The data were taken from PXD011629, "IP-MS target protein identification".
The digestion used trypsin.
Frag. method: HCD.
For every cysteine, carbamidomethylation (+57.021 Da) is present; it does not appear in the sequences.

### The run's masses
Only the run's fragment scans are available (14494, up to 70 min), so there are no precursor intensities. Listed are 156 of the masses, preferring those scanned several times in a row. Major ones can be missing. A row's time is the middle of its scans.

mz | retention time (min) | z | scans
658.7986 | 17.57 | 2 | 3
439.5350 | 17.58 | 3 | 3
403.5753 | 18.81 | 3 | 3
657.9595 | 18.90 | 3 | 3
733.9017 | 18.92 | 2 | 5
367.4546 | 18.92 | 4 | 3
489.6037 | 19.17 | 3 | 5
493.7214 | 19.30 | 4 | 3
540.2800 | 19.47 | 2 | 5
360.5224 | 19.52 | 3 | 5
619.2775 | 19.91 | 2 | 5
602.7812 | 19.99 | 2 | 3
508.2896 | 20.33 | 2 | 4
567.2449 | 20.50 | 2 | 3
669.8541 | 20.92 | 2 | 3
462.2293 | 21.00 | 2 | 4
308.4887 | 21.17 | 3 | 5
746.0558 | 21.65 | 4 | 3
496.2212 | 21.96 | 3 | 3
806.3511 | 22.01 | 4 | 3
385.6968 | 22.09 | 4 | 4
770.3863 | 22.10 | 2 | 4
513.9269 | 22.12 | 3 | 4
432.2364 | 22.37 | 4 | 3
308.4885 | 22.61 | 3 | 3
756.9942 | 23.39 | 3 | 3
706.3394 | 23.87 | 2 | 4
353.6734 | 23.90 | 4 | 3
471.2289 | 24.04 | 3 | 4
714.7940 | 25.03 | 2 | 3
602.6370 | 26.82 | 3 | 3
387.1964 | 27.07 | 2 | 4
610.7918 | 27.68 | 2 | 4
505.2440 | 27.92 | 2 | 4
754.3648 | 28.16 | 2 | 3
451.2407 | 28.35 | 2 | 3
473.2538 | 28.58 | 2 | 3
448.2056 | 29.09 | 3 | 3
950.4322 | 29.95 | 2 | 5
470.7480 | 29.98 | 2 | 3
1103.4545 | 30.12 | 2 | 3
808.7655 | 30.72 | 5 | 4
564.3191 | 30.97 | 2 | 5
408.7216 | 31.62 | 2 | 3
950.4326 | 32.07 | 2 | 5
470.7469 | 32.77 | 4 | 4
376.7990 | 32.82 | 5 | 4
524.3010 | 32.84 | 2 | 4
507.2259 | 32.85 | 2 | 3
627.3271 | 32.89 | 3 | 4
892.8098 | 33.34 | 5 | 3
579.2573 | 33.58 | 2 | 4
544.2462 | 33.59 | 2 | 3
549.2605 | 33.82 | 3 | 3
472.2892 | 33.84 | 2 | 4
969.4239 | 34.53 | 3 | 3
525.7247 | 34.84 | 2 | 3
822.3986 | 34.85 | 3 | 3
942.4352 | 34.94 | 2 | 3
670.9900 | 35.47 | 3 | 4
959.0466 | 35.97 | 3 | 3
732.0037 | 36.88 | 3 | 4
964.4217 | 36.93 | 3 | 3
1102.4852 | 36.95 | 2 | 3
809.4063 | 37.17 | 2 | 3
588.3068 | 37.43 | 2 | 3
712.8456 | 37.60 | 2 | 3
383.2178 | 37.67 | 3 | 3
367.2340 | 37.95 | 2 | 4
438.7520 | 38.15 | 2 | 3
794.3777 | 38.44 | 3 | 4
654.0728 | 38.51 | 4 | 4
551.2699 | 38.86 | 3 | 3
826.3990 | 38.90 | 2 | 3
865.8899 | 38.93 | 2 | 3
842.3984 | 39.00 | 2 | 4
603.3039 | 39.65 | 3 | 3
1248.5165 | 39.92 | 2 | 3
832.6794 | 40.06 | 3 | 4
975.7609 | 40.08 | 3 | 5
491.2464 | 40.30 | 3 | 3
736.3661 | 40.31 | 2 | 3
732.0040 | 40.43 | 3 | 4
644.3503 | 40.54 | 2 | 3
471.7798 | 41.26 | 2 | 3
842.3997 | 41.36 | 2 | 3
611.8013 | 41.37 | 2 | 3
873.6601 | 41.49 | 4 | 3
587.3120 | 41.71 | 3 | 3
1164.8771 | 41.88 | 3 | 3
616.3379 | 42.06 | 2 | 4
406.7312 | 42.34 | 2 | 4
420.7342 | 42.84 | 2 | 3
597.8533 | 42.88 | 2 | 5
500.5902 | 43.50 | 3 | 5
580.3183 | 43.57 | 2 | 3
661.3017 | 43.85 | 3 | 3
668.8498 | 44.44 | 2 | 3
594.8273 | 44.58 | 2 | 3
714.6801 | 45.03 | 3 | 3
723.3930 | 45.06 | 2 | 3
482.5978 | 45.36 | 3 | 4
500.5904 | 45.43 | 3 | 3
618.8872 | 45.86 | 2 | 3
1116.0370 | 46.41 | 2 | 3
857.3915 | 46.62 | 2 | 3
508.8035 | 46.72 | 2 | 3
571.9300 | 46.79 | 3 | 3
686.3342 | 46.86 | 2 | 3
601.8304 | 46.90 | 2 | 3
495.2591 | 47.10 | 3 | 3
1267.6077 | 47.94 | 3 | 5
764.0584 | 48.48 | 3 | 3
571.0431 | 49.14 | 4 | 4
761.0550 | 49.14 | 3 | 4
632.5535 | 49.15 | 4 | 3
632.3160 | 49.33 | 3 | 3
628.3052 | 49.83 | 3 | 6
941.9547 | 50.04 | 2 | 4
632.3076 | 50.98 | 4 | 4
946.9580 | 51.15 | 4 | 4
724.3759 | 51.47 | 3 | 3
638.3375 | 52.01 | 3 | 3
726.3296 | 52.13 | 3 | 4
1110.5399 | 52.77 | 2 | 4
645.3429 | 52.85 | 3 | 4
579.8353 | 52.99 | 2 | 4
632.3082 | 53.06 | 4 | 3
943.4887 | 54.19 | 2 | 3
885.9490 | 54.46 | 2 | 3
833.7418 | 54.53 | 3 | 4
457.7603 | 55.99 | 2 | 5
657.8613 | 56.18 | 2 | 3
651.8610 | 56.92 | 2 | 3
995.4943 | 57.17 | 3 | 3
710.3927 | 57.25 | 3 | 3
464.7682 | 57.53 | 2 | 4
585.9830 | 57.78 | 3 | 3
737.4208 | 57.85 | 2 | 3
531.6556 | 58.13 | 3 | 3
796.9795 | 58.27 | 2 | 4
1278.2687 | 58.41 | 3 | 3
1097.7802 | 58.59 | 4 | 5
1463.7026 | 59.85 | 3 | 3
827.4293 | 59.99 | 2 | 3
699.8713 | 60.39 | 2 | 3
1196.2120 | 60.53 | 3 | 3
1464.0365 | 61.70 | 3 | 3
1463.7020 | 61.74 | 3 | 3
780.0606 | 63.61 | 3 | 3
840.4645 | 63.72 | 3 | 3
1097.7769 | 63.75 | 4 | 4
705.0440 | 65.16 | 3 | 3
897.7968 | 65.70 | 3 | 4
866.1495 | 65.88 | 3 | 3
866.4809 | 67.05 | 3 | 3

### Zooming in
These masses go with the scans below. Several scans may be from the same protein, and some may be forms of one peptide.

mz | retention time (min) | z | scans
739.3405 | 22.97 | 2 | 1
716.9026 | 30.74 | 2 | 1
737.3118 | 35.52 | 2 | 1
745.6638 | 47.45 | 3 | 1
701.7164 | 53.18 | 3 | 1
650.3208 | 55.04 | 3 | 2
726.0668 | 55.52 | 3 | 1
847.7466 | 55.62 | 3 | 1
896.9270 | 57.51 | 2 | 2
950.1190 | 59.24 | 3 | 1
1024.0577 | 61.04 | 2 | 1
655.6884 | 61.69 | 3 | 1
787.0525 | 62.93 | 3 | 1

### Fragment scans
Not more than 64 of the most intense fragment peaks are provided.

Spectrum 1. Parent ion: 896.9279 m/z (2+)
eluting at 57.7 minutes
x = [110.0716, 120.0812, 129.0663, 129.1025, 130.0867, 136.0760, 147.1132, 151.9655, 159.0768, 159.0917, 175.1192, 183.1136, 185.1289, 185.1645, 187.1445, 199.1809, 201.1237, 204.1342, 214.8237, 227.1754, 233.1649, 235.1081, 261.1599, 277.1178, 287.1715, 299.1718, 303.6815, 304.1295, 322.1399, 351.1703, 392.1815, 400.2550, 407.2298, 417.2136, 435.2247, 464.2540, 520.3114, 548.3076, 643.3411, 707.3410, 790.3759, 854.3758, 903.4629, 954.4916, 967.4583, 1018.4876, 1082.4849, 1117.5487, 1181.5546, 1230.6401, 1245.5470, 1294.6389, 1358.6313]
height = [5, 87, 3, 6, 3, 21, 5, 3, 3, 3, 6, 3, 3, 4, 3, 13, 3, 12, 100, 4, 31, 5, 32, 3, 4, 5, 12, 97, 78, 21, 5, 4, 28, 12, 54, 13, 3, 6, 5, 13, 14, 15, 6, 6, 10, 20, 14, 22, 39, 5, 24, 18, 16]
Candidate: SSFIIYDIM(+15.99)NELM(+15.99)GK, confident
Protein: Small ribosomal subunit protein mS39 (PTCD3, Q96EY7, Homo sapiens)
Annotated peaks:
147.11,y1
204.13,y2
351.17,y3
464.25,y4
707.34,y6
854.38,y7
967.46,y8
1082.48,y9
1245.55,y10
1358.63,y11
322.14,b3
435.22,b4
548.31,b5
129.10,y1-H2O
130.09,y1-NH3
287.17,y3-CH4SO
400.26,y4-CH4SO
643.34,y6-CH4SO
790.38,y7-CH4SO
903.46,y8-CH4SO
1018.49,y9-CH4SO
1181.55,y10-CH4SO
1294.64,y11-CH4SO
304.13,b3-H2O
417.21,b4-H2O
407.23,a4
520.31,a5
199.18,internal II-CO
227.18,internal II
233.16,internal FI-CO
235.11,internal SF
261.16,internal FI
392.18,internal IYD
120.08,F immonium
136.08,Y immonium

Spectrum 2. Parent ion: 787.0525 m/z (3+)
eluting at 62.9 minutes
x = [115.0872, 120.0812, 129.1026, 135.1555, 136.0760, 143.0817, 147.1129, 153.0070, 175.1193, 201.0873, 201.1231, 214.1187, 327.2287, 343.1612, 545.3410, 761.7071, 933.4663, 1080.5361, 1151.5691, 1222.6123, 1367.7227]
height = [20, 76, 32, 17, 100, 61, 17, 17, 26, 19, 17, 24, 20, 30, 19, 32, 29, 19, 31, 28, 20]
Candidate: AAAEIYEEFLAAFEGSDGNKVK, probable
Protein: U2 snRNP-associated SURP motif-containing protein (U2SURP, O15042, Homo sapiens)
Annotated peaks:
147.11,y1
545.34,y5
933.47,y9
1080.54,y10
1151.57,y11
1222.61,y12
143.08,b2
214.12,b3
343.16,b4
129.10,y1-H2O
115.09,a2
201.09,internal AE
120.08,F immonium
136.08,Y immonium

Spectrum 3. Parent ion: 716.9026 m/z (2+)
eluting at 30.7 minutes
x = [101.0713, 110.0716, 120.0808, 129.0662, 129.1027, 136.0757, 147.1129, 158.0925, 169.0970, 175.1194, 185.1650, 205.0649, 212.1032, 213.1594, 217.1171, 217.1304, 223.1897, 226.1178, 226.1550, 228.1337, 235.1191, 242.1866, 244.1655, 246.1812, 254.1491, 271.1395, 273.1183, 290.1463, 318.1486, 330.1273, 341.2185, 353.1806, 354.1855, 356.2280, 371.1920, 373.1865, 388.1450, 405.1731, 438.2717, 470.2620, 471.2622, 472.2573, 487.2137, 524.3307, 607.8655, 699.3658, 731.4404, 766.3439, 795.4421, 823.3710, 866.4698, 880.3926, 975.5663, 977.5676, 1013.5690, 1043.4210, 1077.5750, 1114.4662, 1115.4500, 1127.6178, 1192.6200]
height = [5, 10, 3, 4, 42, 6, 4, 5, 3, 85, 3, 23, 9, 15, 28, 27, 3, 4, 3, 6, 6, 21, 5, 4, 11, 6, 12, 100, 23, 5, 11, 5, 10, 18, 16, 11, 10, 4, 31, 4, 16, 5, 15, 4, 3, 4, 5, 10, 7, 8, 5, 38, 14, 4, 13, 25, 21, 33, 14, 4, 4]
Candidate: LKNPNAPM(+15.99)LPPPK, probable
Protein: U2 snRNP-associated SURP motif-containing protein (U2SURP, O15042, Homo sapiens)
Annotated peaks:
147.11,y1
244.17,y2
341.22,y3
438.27,y4
795.44,y7
1077.58,y10
242.19,b2
356.23,b3
129.10,y1-H2O
226.16,y2-H2O
731.44,y7-CH4SO
1127.62,y11-CH4SO

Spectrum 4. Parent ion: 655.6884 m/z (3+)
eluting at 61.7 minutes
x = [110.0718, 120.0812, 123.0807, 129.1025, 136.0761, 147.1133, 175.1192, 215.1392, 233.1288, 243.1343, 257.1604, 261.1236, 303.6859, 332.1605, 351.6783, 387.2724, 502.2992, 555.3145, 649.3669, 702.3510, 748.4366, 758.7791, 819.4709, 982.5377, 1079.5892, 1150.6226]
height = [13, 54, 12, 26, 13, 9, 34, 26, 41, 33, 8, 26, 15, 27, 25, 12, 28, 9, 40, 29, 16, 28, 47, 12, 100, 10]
Candidate: IEVVNM(+15.99)LAPYAVFDIVR, confident
Protein: Erlin-1 (ERLIN1, O75477, Homo sapiens)
Annotated peaks:
175.12,y1
387.27,y3
502.30,y4
649.37,y5
748.44,y6
819.47,y7
982.54,y8
1079.59,y9
1150.62,y10
243.13,b2
555.31,b5
702.35,b6
257.16,y2-NH3
215.14,a2
233.13,internal PY-CO
261.12,internal PY
332.16,internal APY
120.08,F immonium
136.08,Y immonium

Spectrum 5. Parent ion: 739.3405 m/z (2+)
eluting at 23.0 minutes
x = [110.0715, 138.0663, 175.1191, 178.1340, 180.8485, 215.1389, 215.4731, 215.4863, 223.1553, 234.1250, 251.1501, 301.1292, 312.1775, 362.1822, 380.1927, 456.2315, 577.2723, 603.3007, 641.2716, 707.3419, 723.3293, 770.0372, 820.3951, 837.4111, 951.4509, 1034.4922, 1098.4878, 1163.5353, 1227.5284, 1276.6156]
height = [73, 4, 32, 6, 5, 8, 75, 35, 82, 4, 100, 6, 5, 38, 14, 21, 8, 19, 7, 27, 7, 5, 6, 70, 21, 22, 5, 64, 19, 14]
Candidate: HLEM(+15.99)NPHFGSHR, confident
Protein: ATP-dependent RNA helicase A (DHX9, Q08211, Homo sapiens)
Annotated peaks:
175.12,y1
312.18,y2
456.23,y4
603.30,y5
837.41,y7
951.45,y8
1098.49,y9
1227.53,y10
251.15,b2
380.19,b3
641.27,b5
723.33,y6-NH3
1034.49,y9-CH4SO
1163.54,y10-CH4SO
1276.62,y11-CH4SO
362.18,b3-H2O
577.27,b5-CH4SO
223.16,a2
707.34,parent-CH4SO(2+)
110.07,H immonium

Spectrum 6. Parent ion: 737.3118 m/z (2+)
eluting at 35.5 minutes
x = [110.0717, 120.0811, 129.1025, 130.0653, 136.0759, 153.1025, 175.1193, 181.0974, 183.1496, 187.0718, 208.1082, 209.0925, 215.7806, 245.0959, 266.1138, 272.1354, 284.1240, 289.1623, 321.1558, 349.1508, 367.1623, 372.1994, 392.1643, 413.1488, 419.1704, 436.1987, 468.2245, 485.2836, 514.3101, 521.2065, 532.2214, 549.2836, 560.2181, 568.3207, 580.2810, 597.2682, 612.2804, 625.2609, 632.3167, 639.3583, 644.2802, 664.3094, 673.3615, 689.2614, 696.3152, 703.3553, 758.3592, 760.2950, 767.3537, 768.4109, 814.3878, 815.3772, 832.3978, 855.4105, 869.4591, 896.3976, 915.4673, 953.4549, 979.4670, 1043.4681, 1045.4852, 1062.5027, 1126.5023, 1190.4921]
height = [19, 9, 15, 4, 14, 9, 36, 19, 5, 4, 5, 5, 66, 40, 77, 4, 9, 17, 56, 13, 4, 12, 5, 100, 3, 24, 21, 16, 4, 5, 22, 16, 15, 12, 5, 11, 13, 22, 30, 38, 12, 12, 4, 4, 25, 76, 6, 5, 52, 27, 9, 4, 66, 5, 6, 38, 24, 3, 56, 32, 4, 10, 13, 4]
Candidate: EGPM(+15.99)FEAM(+31.99)IMNR, possible; alternatively EGPM(+15.99)FEAMIM(+31.99)NR, unlikely
The site of the modification is ambiguous.
Protein: U2 snRNP-associated SURP motif-containing protein (U2SURP, O15042, Homo sapiens)
Annotated peaks, taking the likeliest candidate:
175.12,y1
289.16,y2
696.32,y5
767.35,y6
896.40,y7
1043.47,y8
1190.49,y9
644.28,y10(2+)
187.07,b2
284.12,b3
272.14,y2-NH3
1126.50,y9-CH4SO
612.28,y10-CH4SO(2+)
266.11,b3-H2O
367.16,b4-CH4SO
413.15,b4-H2O
560.22,b5-H2O
689.26,b6-H2O
760.30,b7-H2O
392.16,internal PM(+15.99)F
521.21,internal PM(+15.99)FE
120.08,F immonium

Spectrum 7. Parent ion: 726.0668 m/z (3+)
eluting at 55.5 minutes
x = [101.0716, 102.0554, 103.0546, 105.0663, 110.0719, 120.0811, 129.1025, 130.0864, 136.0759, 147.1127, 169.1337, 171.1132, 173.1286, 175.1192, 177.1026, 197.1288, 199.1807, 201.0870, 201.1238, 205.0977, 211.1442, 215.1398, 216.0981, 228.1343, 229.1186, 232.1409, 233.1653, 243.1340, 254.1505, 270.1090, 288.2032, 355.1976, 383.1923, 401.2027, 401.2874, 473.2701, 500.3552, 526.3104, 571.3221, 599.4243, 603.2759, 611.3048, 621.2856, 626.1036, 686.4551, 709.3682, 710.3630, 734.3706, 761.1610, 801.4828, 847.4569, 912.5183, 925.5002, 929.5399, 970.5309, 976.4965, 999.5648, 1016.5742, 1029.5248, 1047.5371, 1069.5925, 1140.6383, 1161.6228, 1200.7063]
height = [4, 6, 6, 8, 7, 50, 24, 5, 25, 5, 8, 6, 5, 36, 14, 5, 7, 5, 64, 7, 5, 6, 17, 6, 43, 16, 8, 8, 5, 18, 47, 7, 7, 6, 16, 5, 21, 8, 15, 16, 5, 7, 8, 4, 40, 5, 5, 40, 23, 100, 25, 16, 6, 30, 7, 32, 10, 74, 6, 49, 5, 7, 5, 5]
Candidate: KFESEILEAISQN(+0.98)SVVIIR, confident
Protein: ATP-dependent RNA helicase A (DHX9, Q08211, Homo sapiens)
Annotated peaks:
175.12,y1
288.20,y2
401.29,y3
500.36,y4
599.42,y5
686.46,y6
801.48,y7
929.54,y8
1016.57,y9
1200.71,y11
621.29,b5
734.37,b6
847.46,b7
976.50,b8
1047.54,b9
912.52,y8-NH3
603.28,b5-H2O
1029.52,b9-H2O
173.13,internal IS-CO
201.09,internal EA
201.12,internal IS
215.14,internal EI-CO
216.10,internal SQ
243.13,internal EI
401.20,internal EAIS
101.07,Q immonium
102.06,E immonium
120.08,F immonium

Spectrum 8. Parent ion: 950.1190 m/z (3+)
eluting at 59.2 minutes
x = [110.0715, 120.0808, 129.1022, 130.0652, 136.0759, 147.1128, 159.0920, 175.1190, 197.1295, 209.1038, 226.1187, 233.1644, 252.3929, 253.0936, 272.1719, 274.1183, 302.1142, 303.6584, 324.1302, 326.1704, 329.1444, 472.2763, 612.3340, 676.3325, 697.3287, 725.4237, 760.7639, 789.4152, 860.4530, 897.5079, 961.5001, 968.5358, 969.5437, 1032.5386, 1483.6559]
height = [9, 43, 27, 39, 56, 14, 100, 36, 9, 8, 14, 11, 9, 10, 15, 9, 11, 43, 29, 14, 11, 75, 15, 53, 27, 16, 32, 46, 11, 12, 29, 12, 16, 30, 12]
Candidate: AHDPLYGSWQGGVDWFATAIGM(+15.99)PVEK, probable
Protein: Major facilitator superfamily domain-containing protein 10 (MFSD10, Q14728, Homo sapiens)
Annotated peaks:
147.11,y1
472.28,y4
676.33,y6
789.42,y7
860.45,y8
961.50,y9
1032.54,y10
209.10,b2
324.13,b3
697.33,b6
1483.66,b14
129.10,y1-H2O
612.33,y6-CH4SO
897.51,y9-CH4SO
968.54,y10-CH4SO
197.13,internal PV
253.09,internal HD
274.12,internal SW
302.11,internal DW
326.17,internal DPL
329.14,internal GGVD
110.07,H immonium
120.08,F immonium
136.08,Y immonium
159.09,W immonium

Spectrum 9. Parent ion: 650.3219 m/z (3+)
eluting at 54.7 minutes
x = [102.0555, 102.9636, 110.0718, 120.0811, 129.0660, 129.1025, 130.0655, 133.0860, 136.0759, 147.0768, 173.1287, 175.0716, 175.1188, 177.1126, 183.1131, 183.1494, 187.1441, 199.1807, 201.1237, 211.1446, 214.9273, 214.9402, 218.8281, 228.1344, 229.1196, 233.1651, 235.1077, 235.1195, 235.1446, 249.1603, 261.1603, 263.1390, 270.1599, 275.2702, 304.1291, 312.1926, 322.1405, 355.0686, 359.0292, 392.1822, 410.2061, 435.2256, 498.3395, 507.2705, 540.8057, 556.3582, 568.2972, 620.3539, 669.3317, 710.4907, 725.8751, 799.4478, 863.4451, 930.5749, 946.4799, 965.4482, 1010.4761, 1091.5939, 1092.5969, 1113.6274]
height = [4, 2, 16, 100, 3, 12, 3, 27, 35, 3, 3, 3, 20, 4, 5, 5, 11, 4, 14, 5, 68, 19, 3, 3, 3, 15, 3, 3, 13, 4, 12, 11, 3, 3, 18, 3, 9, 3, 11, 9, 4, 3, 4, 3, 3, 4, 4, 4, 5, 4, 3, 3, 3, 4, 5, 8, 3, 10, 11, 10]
Compared with scan 1, this peptide measures about 156.10 Da heavier. The peaks in common include that scan's b3 and b4. Shifted by that mass: scan 1's y3 to 507.27 (y4 here), y4 to 620.35 (y5 here), y6 to 863.45 (y7 here), y7 to 1010.48 (y8 here).
Candidate: SSFIIYDIM(+15.99)NELM(+15.99)GKR, confident
Protein: Small ribosomal subunit protein mS39 (PTCD3, Q96EY7, Homo sapiens)
Annotated peaks:
175.12,y1
507.27,y4
620.35,y5
863.45,y7
1010.48,y8
175.07,b2
322.14,b3
435.23,b4
556.36,y5-CH4SO
799.45,y7-CH4SO
946.48,y8-CH4SO
304.13,b3-H2O
147.08,a2
392.18,internal IYD
102.06,E immonium
120.08,F immonium
136.08,Y immonium

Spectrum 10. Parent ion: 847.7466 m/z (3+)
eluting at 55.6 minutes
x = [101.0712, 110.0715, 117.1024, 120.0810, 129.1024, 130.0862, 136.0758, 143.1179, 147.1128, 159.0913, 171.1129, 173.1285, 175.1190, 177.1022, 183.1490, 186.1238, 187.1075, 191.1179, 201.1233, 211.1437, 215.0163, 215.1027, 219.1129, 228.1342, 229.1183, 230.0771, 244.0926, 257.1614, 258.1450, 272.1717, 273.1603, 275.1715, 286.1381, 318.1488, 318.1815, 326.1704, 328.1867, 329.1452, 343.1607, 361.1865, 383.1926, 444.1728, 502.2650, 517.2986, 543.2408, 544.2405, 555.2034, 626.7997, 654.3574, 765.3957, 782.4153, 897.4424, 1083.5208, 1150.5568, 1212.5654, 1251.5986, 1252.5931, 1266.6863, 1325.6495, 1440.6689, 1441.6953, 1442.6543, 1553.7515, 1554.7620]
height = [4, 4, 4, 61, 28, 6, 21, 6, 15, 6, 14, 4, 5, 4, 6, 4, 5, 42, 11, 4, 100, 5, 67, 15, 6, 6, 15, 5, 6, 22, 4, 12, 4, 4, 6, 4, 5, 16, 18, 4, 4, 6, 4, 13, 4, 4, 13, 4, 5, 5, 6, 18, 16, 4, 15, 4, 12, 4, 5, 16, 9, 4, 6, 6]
Candidate: FAVQDVNDVLDLEWDQHLEQK, confident
Protein: Nuclear pore complex protein Nup214 (NUP214, P35658, Homo sapiens)
Annotated peaks:
147.11,y1
275.17,y2
517.30,y4
654.36,y5
782.42,y6
897.44,y7
1083.52,y8
1212.57,y9
1325.65,y10
1440.67,y11
1553.75,y12
219.11,b2
318.18,b3
129.10,y1-H2O
130.09,y1-NH3
257.16,y2-H2O
258.15,y2-NH3
765.40,y6-NH3
544.24,b5-NH3
1441.70,b13-NH3
191.12,a2
143.12,internal AV-CO
171.11,internal AV
187.11,internal DV-CO
201.12,internal LD-CO
215.10,internal DV
228.13,internal VQ
229.12,internal LD
230.08,internal ND
244.09,internal QD
328.19,internal DVL
329.15,internal DVN
343.16,internal VQD
444.17,internal DVND
101.07,Q immonium
110.07,H immonium
120.08,F immonium
159.09,W immonium
1554.76,y12+i

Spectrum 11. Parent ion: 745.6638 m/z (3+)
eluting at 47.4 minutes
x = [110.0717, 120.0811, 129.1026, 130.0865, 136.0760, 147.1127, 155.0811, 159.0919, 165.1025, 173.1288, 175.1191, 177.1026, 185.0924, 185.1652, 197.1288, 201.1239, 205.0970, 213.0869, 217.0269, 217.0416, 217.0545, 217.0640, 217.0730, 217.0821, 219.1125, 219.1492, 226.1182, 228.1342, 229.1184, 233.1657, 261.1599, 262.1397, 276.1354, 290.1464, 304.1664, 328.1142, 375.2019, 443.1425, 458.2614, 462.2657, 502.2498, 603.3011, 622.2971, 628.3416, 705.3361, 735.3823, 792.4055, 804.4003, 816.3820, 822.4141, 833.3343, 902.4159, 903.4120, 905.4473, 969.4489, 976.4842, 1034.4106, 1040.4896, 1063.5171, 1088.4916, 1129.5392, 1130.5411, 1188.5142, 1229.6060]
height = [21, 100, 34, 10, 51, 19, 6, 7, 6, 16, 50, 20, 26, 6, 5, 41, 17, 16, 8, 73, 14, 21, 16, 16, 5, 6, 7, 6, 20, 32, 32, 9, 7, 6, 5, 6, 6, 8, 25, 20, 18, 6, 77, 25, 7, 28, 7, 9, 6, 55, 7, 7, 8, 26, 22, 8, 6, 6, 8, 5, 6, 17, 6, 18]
Candidate: DPDDDKFFQSAM(+15.99)SICSSLR, confident
Protein: Small ribosomal subunit protein mS39 (PTCD3, Q96EY7, Homo sapiens)
Annotated peaks:
175.12,y1
462.27,y4
622.30,y5
735.38,y6
822.41,y7
969.45,y8
1040.49,y9
213.09,b2
328.11,b3
443.14,b4
833.33,b7
804.40,y7-H2O
905.45,y8-CH4SO
976.48,y9-CH4SO
1063.52,y10-CH4SO
185.09,a2
120.08,F immonium

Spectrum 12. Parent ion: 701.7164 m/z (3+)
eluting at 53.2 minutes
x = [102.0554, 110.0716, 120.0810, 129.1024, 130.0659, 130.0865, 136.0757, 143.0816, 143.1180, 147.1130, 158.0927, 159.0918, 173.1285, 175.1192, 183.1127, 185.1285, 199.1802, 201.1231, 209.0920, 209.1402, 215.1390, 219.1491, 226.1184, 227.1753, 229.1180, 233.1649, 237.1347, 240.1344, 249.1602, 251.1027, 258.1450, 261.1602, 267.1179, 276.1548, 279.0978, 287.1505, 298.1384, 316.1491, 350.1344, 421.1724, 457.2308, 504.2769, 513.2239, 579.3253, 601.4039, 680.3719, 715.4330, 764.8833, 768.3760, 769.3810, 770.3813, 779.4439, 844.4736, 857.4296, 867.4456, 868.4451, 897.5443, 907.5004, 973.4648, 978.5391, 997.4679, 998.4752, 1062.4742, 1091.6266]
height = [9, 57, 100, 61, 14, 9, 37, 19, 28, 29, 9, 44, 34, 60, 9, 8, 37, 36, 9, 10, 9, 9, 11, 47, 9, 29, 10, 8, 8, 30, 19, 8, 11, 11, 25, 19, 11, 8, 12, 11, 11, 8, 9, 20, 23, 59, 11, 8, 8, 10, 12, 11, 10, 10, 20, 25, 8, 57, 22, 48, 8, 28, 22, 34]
Candidate: NKDALSHFVIAGAVTGSLFR, probable
Protein: Complex I assembly factor TIMMDC1, mitochondrial (TIMMDC1, Q9NPL8, Homo sapiens)
Annotated peaks:
175.12,y1
579.33,y5
680.37,y6
779.44,y7
907.50,y9
978.54,y10
1091.63,y11
457.23,b8(2+)
158.09,y1-NH3
226.12,b2-NH3
240.13,internal VTG-H2O
258.15,internal VTG
110.07,H immonium
120.08,F immonium

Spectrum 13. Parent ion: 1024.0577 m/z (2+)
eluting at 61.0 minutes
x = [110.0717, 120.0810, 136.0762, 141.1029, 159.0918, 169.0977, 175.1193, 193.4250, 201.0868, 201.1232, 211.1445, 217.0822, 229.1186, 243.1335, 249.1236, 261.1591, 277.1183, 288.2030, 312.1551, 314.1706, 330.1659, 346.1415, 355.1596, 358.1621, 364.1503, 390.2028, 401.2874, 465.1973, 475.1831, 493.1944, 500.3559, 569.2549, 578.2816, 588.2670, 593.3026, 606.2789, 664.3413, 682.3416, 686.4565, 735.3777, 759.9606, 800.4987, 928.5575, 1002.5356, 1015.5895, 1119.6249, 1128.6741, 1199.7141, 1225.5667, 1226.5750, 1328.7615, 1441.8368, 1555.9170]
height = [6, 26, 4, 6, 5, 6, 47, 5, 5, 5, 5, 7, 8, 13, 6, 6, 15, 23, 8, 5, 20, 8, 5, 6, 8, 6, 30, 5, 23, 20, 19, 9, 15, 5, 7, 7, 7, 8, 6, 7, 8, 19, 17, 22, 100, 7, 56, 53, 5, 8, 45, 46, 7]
Compared with scan 7, the neutral mass is about 129.08 Da lighter. Shared peaks include scan 7's y1, y2, y3, y4 and y6.
Candidate: FESEILEAISQNSVVIIR, confident
Protein: ATP-dependent RNA helicase A (DHX9, Q08211, Homo sapiens)
Annotated peaks:
175.12,y1
288.20,y2
401.29,y3
500.36,y4
686.46,y6
800.50,y7
928.56,y8
1015.59,y9
1128.67,y10
1199.71,y11
1328.76,y12
1441.84,y13
277.12,b2
364.15,b3
493.19,b4
606.28,b5
346.14,b3-H2O
475.18,b4-H2O
588.27,b5-H2O
249.12,a2
465.20,a4
578.28,a5
201.09,internal EA
201.12,internal IS
217.08,internal ES
243.13,internal EI
312.16,internal SEI-H2O
314.17,internal LEA
330.17,internal SEI
120.08,F immonium

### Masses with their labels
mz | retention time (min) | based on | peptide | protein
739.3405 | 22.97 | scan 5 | HLEM(+15.99)NPHFGSHR | DHX9
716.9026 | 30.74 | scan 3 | LKNPNAPM(+15.99)LPPPK | U2SURP
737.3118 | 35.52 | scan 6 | EGPM(+15.99)FEAM(+31.99)IMNR (site uncertain) | U2SURP
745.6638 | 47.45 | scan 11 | DPDDDKFFQSAM(+15.99)SICSSLR | PTCD3
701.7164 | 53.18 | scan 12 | NKDALSHFVIAGAVTGSLFR | TIMMDC1
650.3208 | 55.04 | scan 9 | SSFIIYDIM(+15.99)NELM(+15.99)GKR | PTCD3
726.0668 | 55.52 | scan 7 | KFESEILEAISQN(+0.98)SVVIIR | DHX9
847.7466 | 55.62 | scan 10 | FAVQDVNDVLDLEWDQHLEQK | NUP214
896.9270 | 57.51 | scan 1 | SSFIIYDIM(+15.99)NELM(+15.99)GK | PTCD3
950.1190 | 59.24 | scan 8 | AHDPLYGSWQGGVDWFATAIGM(+15.99)PVEK | MFSD10
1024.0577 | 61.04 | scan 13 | FESEILEAISQNSVVIIR | DHX9
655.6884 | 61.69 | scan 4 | IEVVNM(+15.99)LAPYAVFDIVR | ERLIN1
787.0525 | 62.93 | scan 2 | AAAEIYEEFLAAFEGSDGNKVK | U2SURP

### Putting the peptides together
- Scans 1, 9 and 11: 3 peptides of Small ribosomal subunit protein mS39 (PTCD3, Q96EY7, Homo sapiens). These scans cover residues 389-404 and 409-427 of its 689 residues.
- Scans 2, 3 and 6: 3 peptides of U2 snRNP-associated SURP motif-containing protein (U2SURP, O15042, Homo sapiens). These scans cover residues 112-133, 391-403 and 441-452 of its 1029 residues.
- Scans 5, 7 and 13: 3 peptides of ATP-dependent RNA helicase A (DHX9, Q08211, Homo sapiens). These scans cover residues 392-410 and 669-680 of its 1270 residues.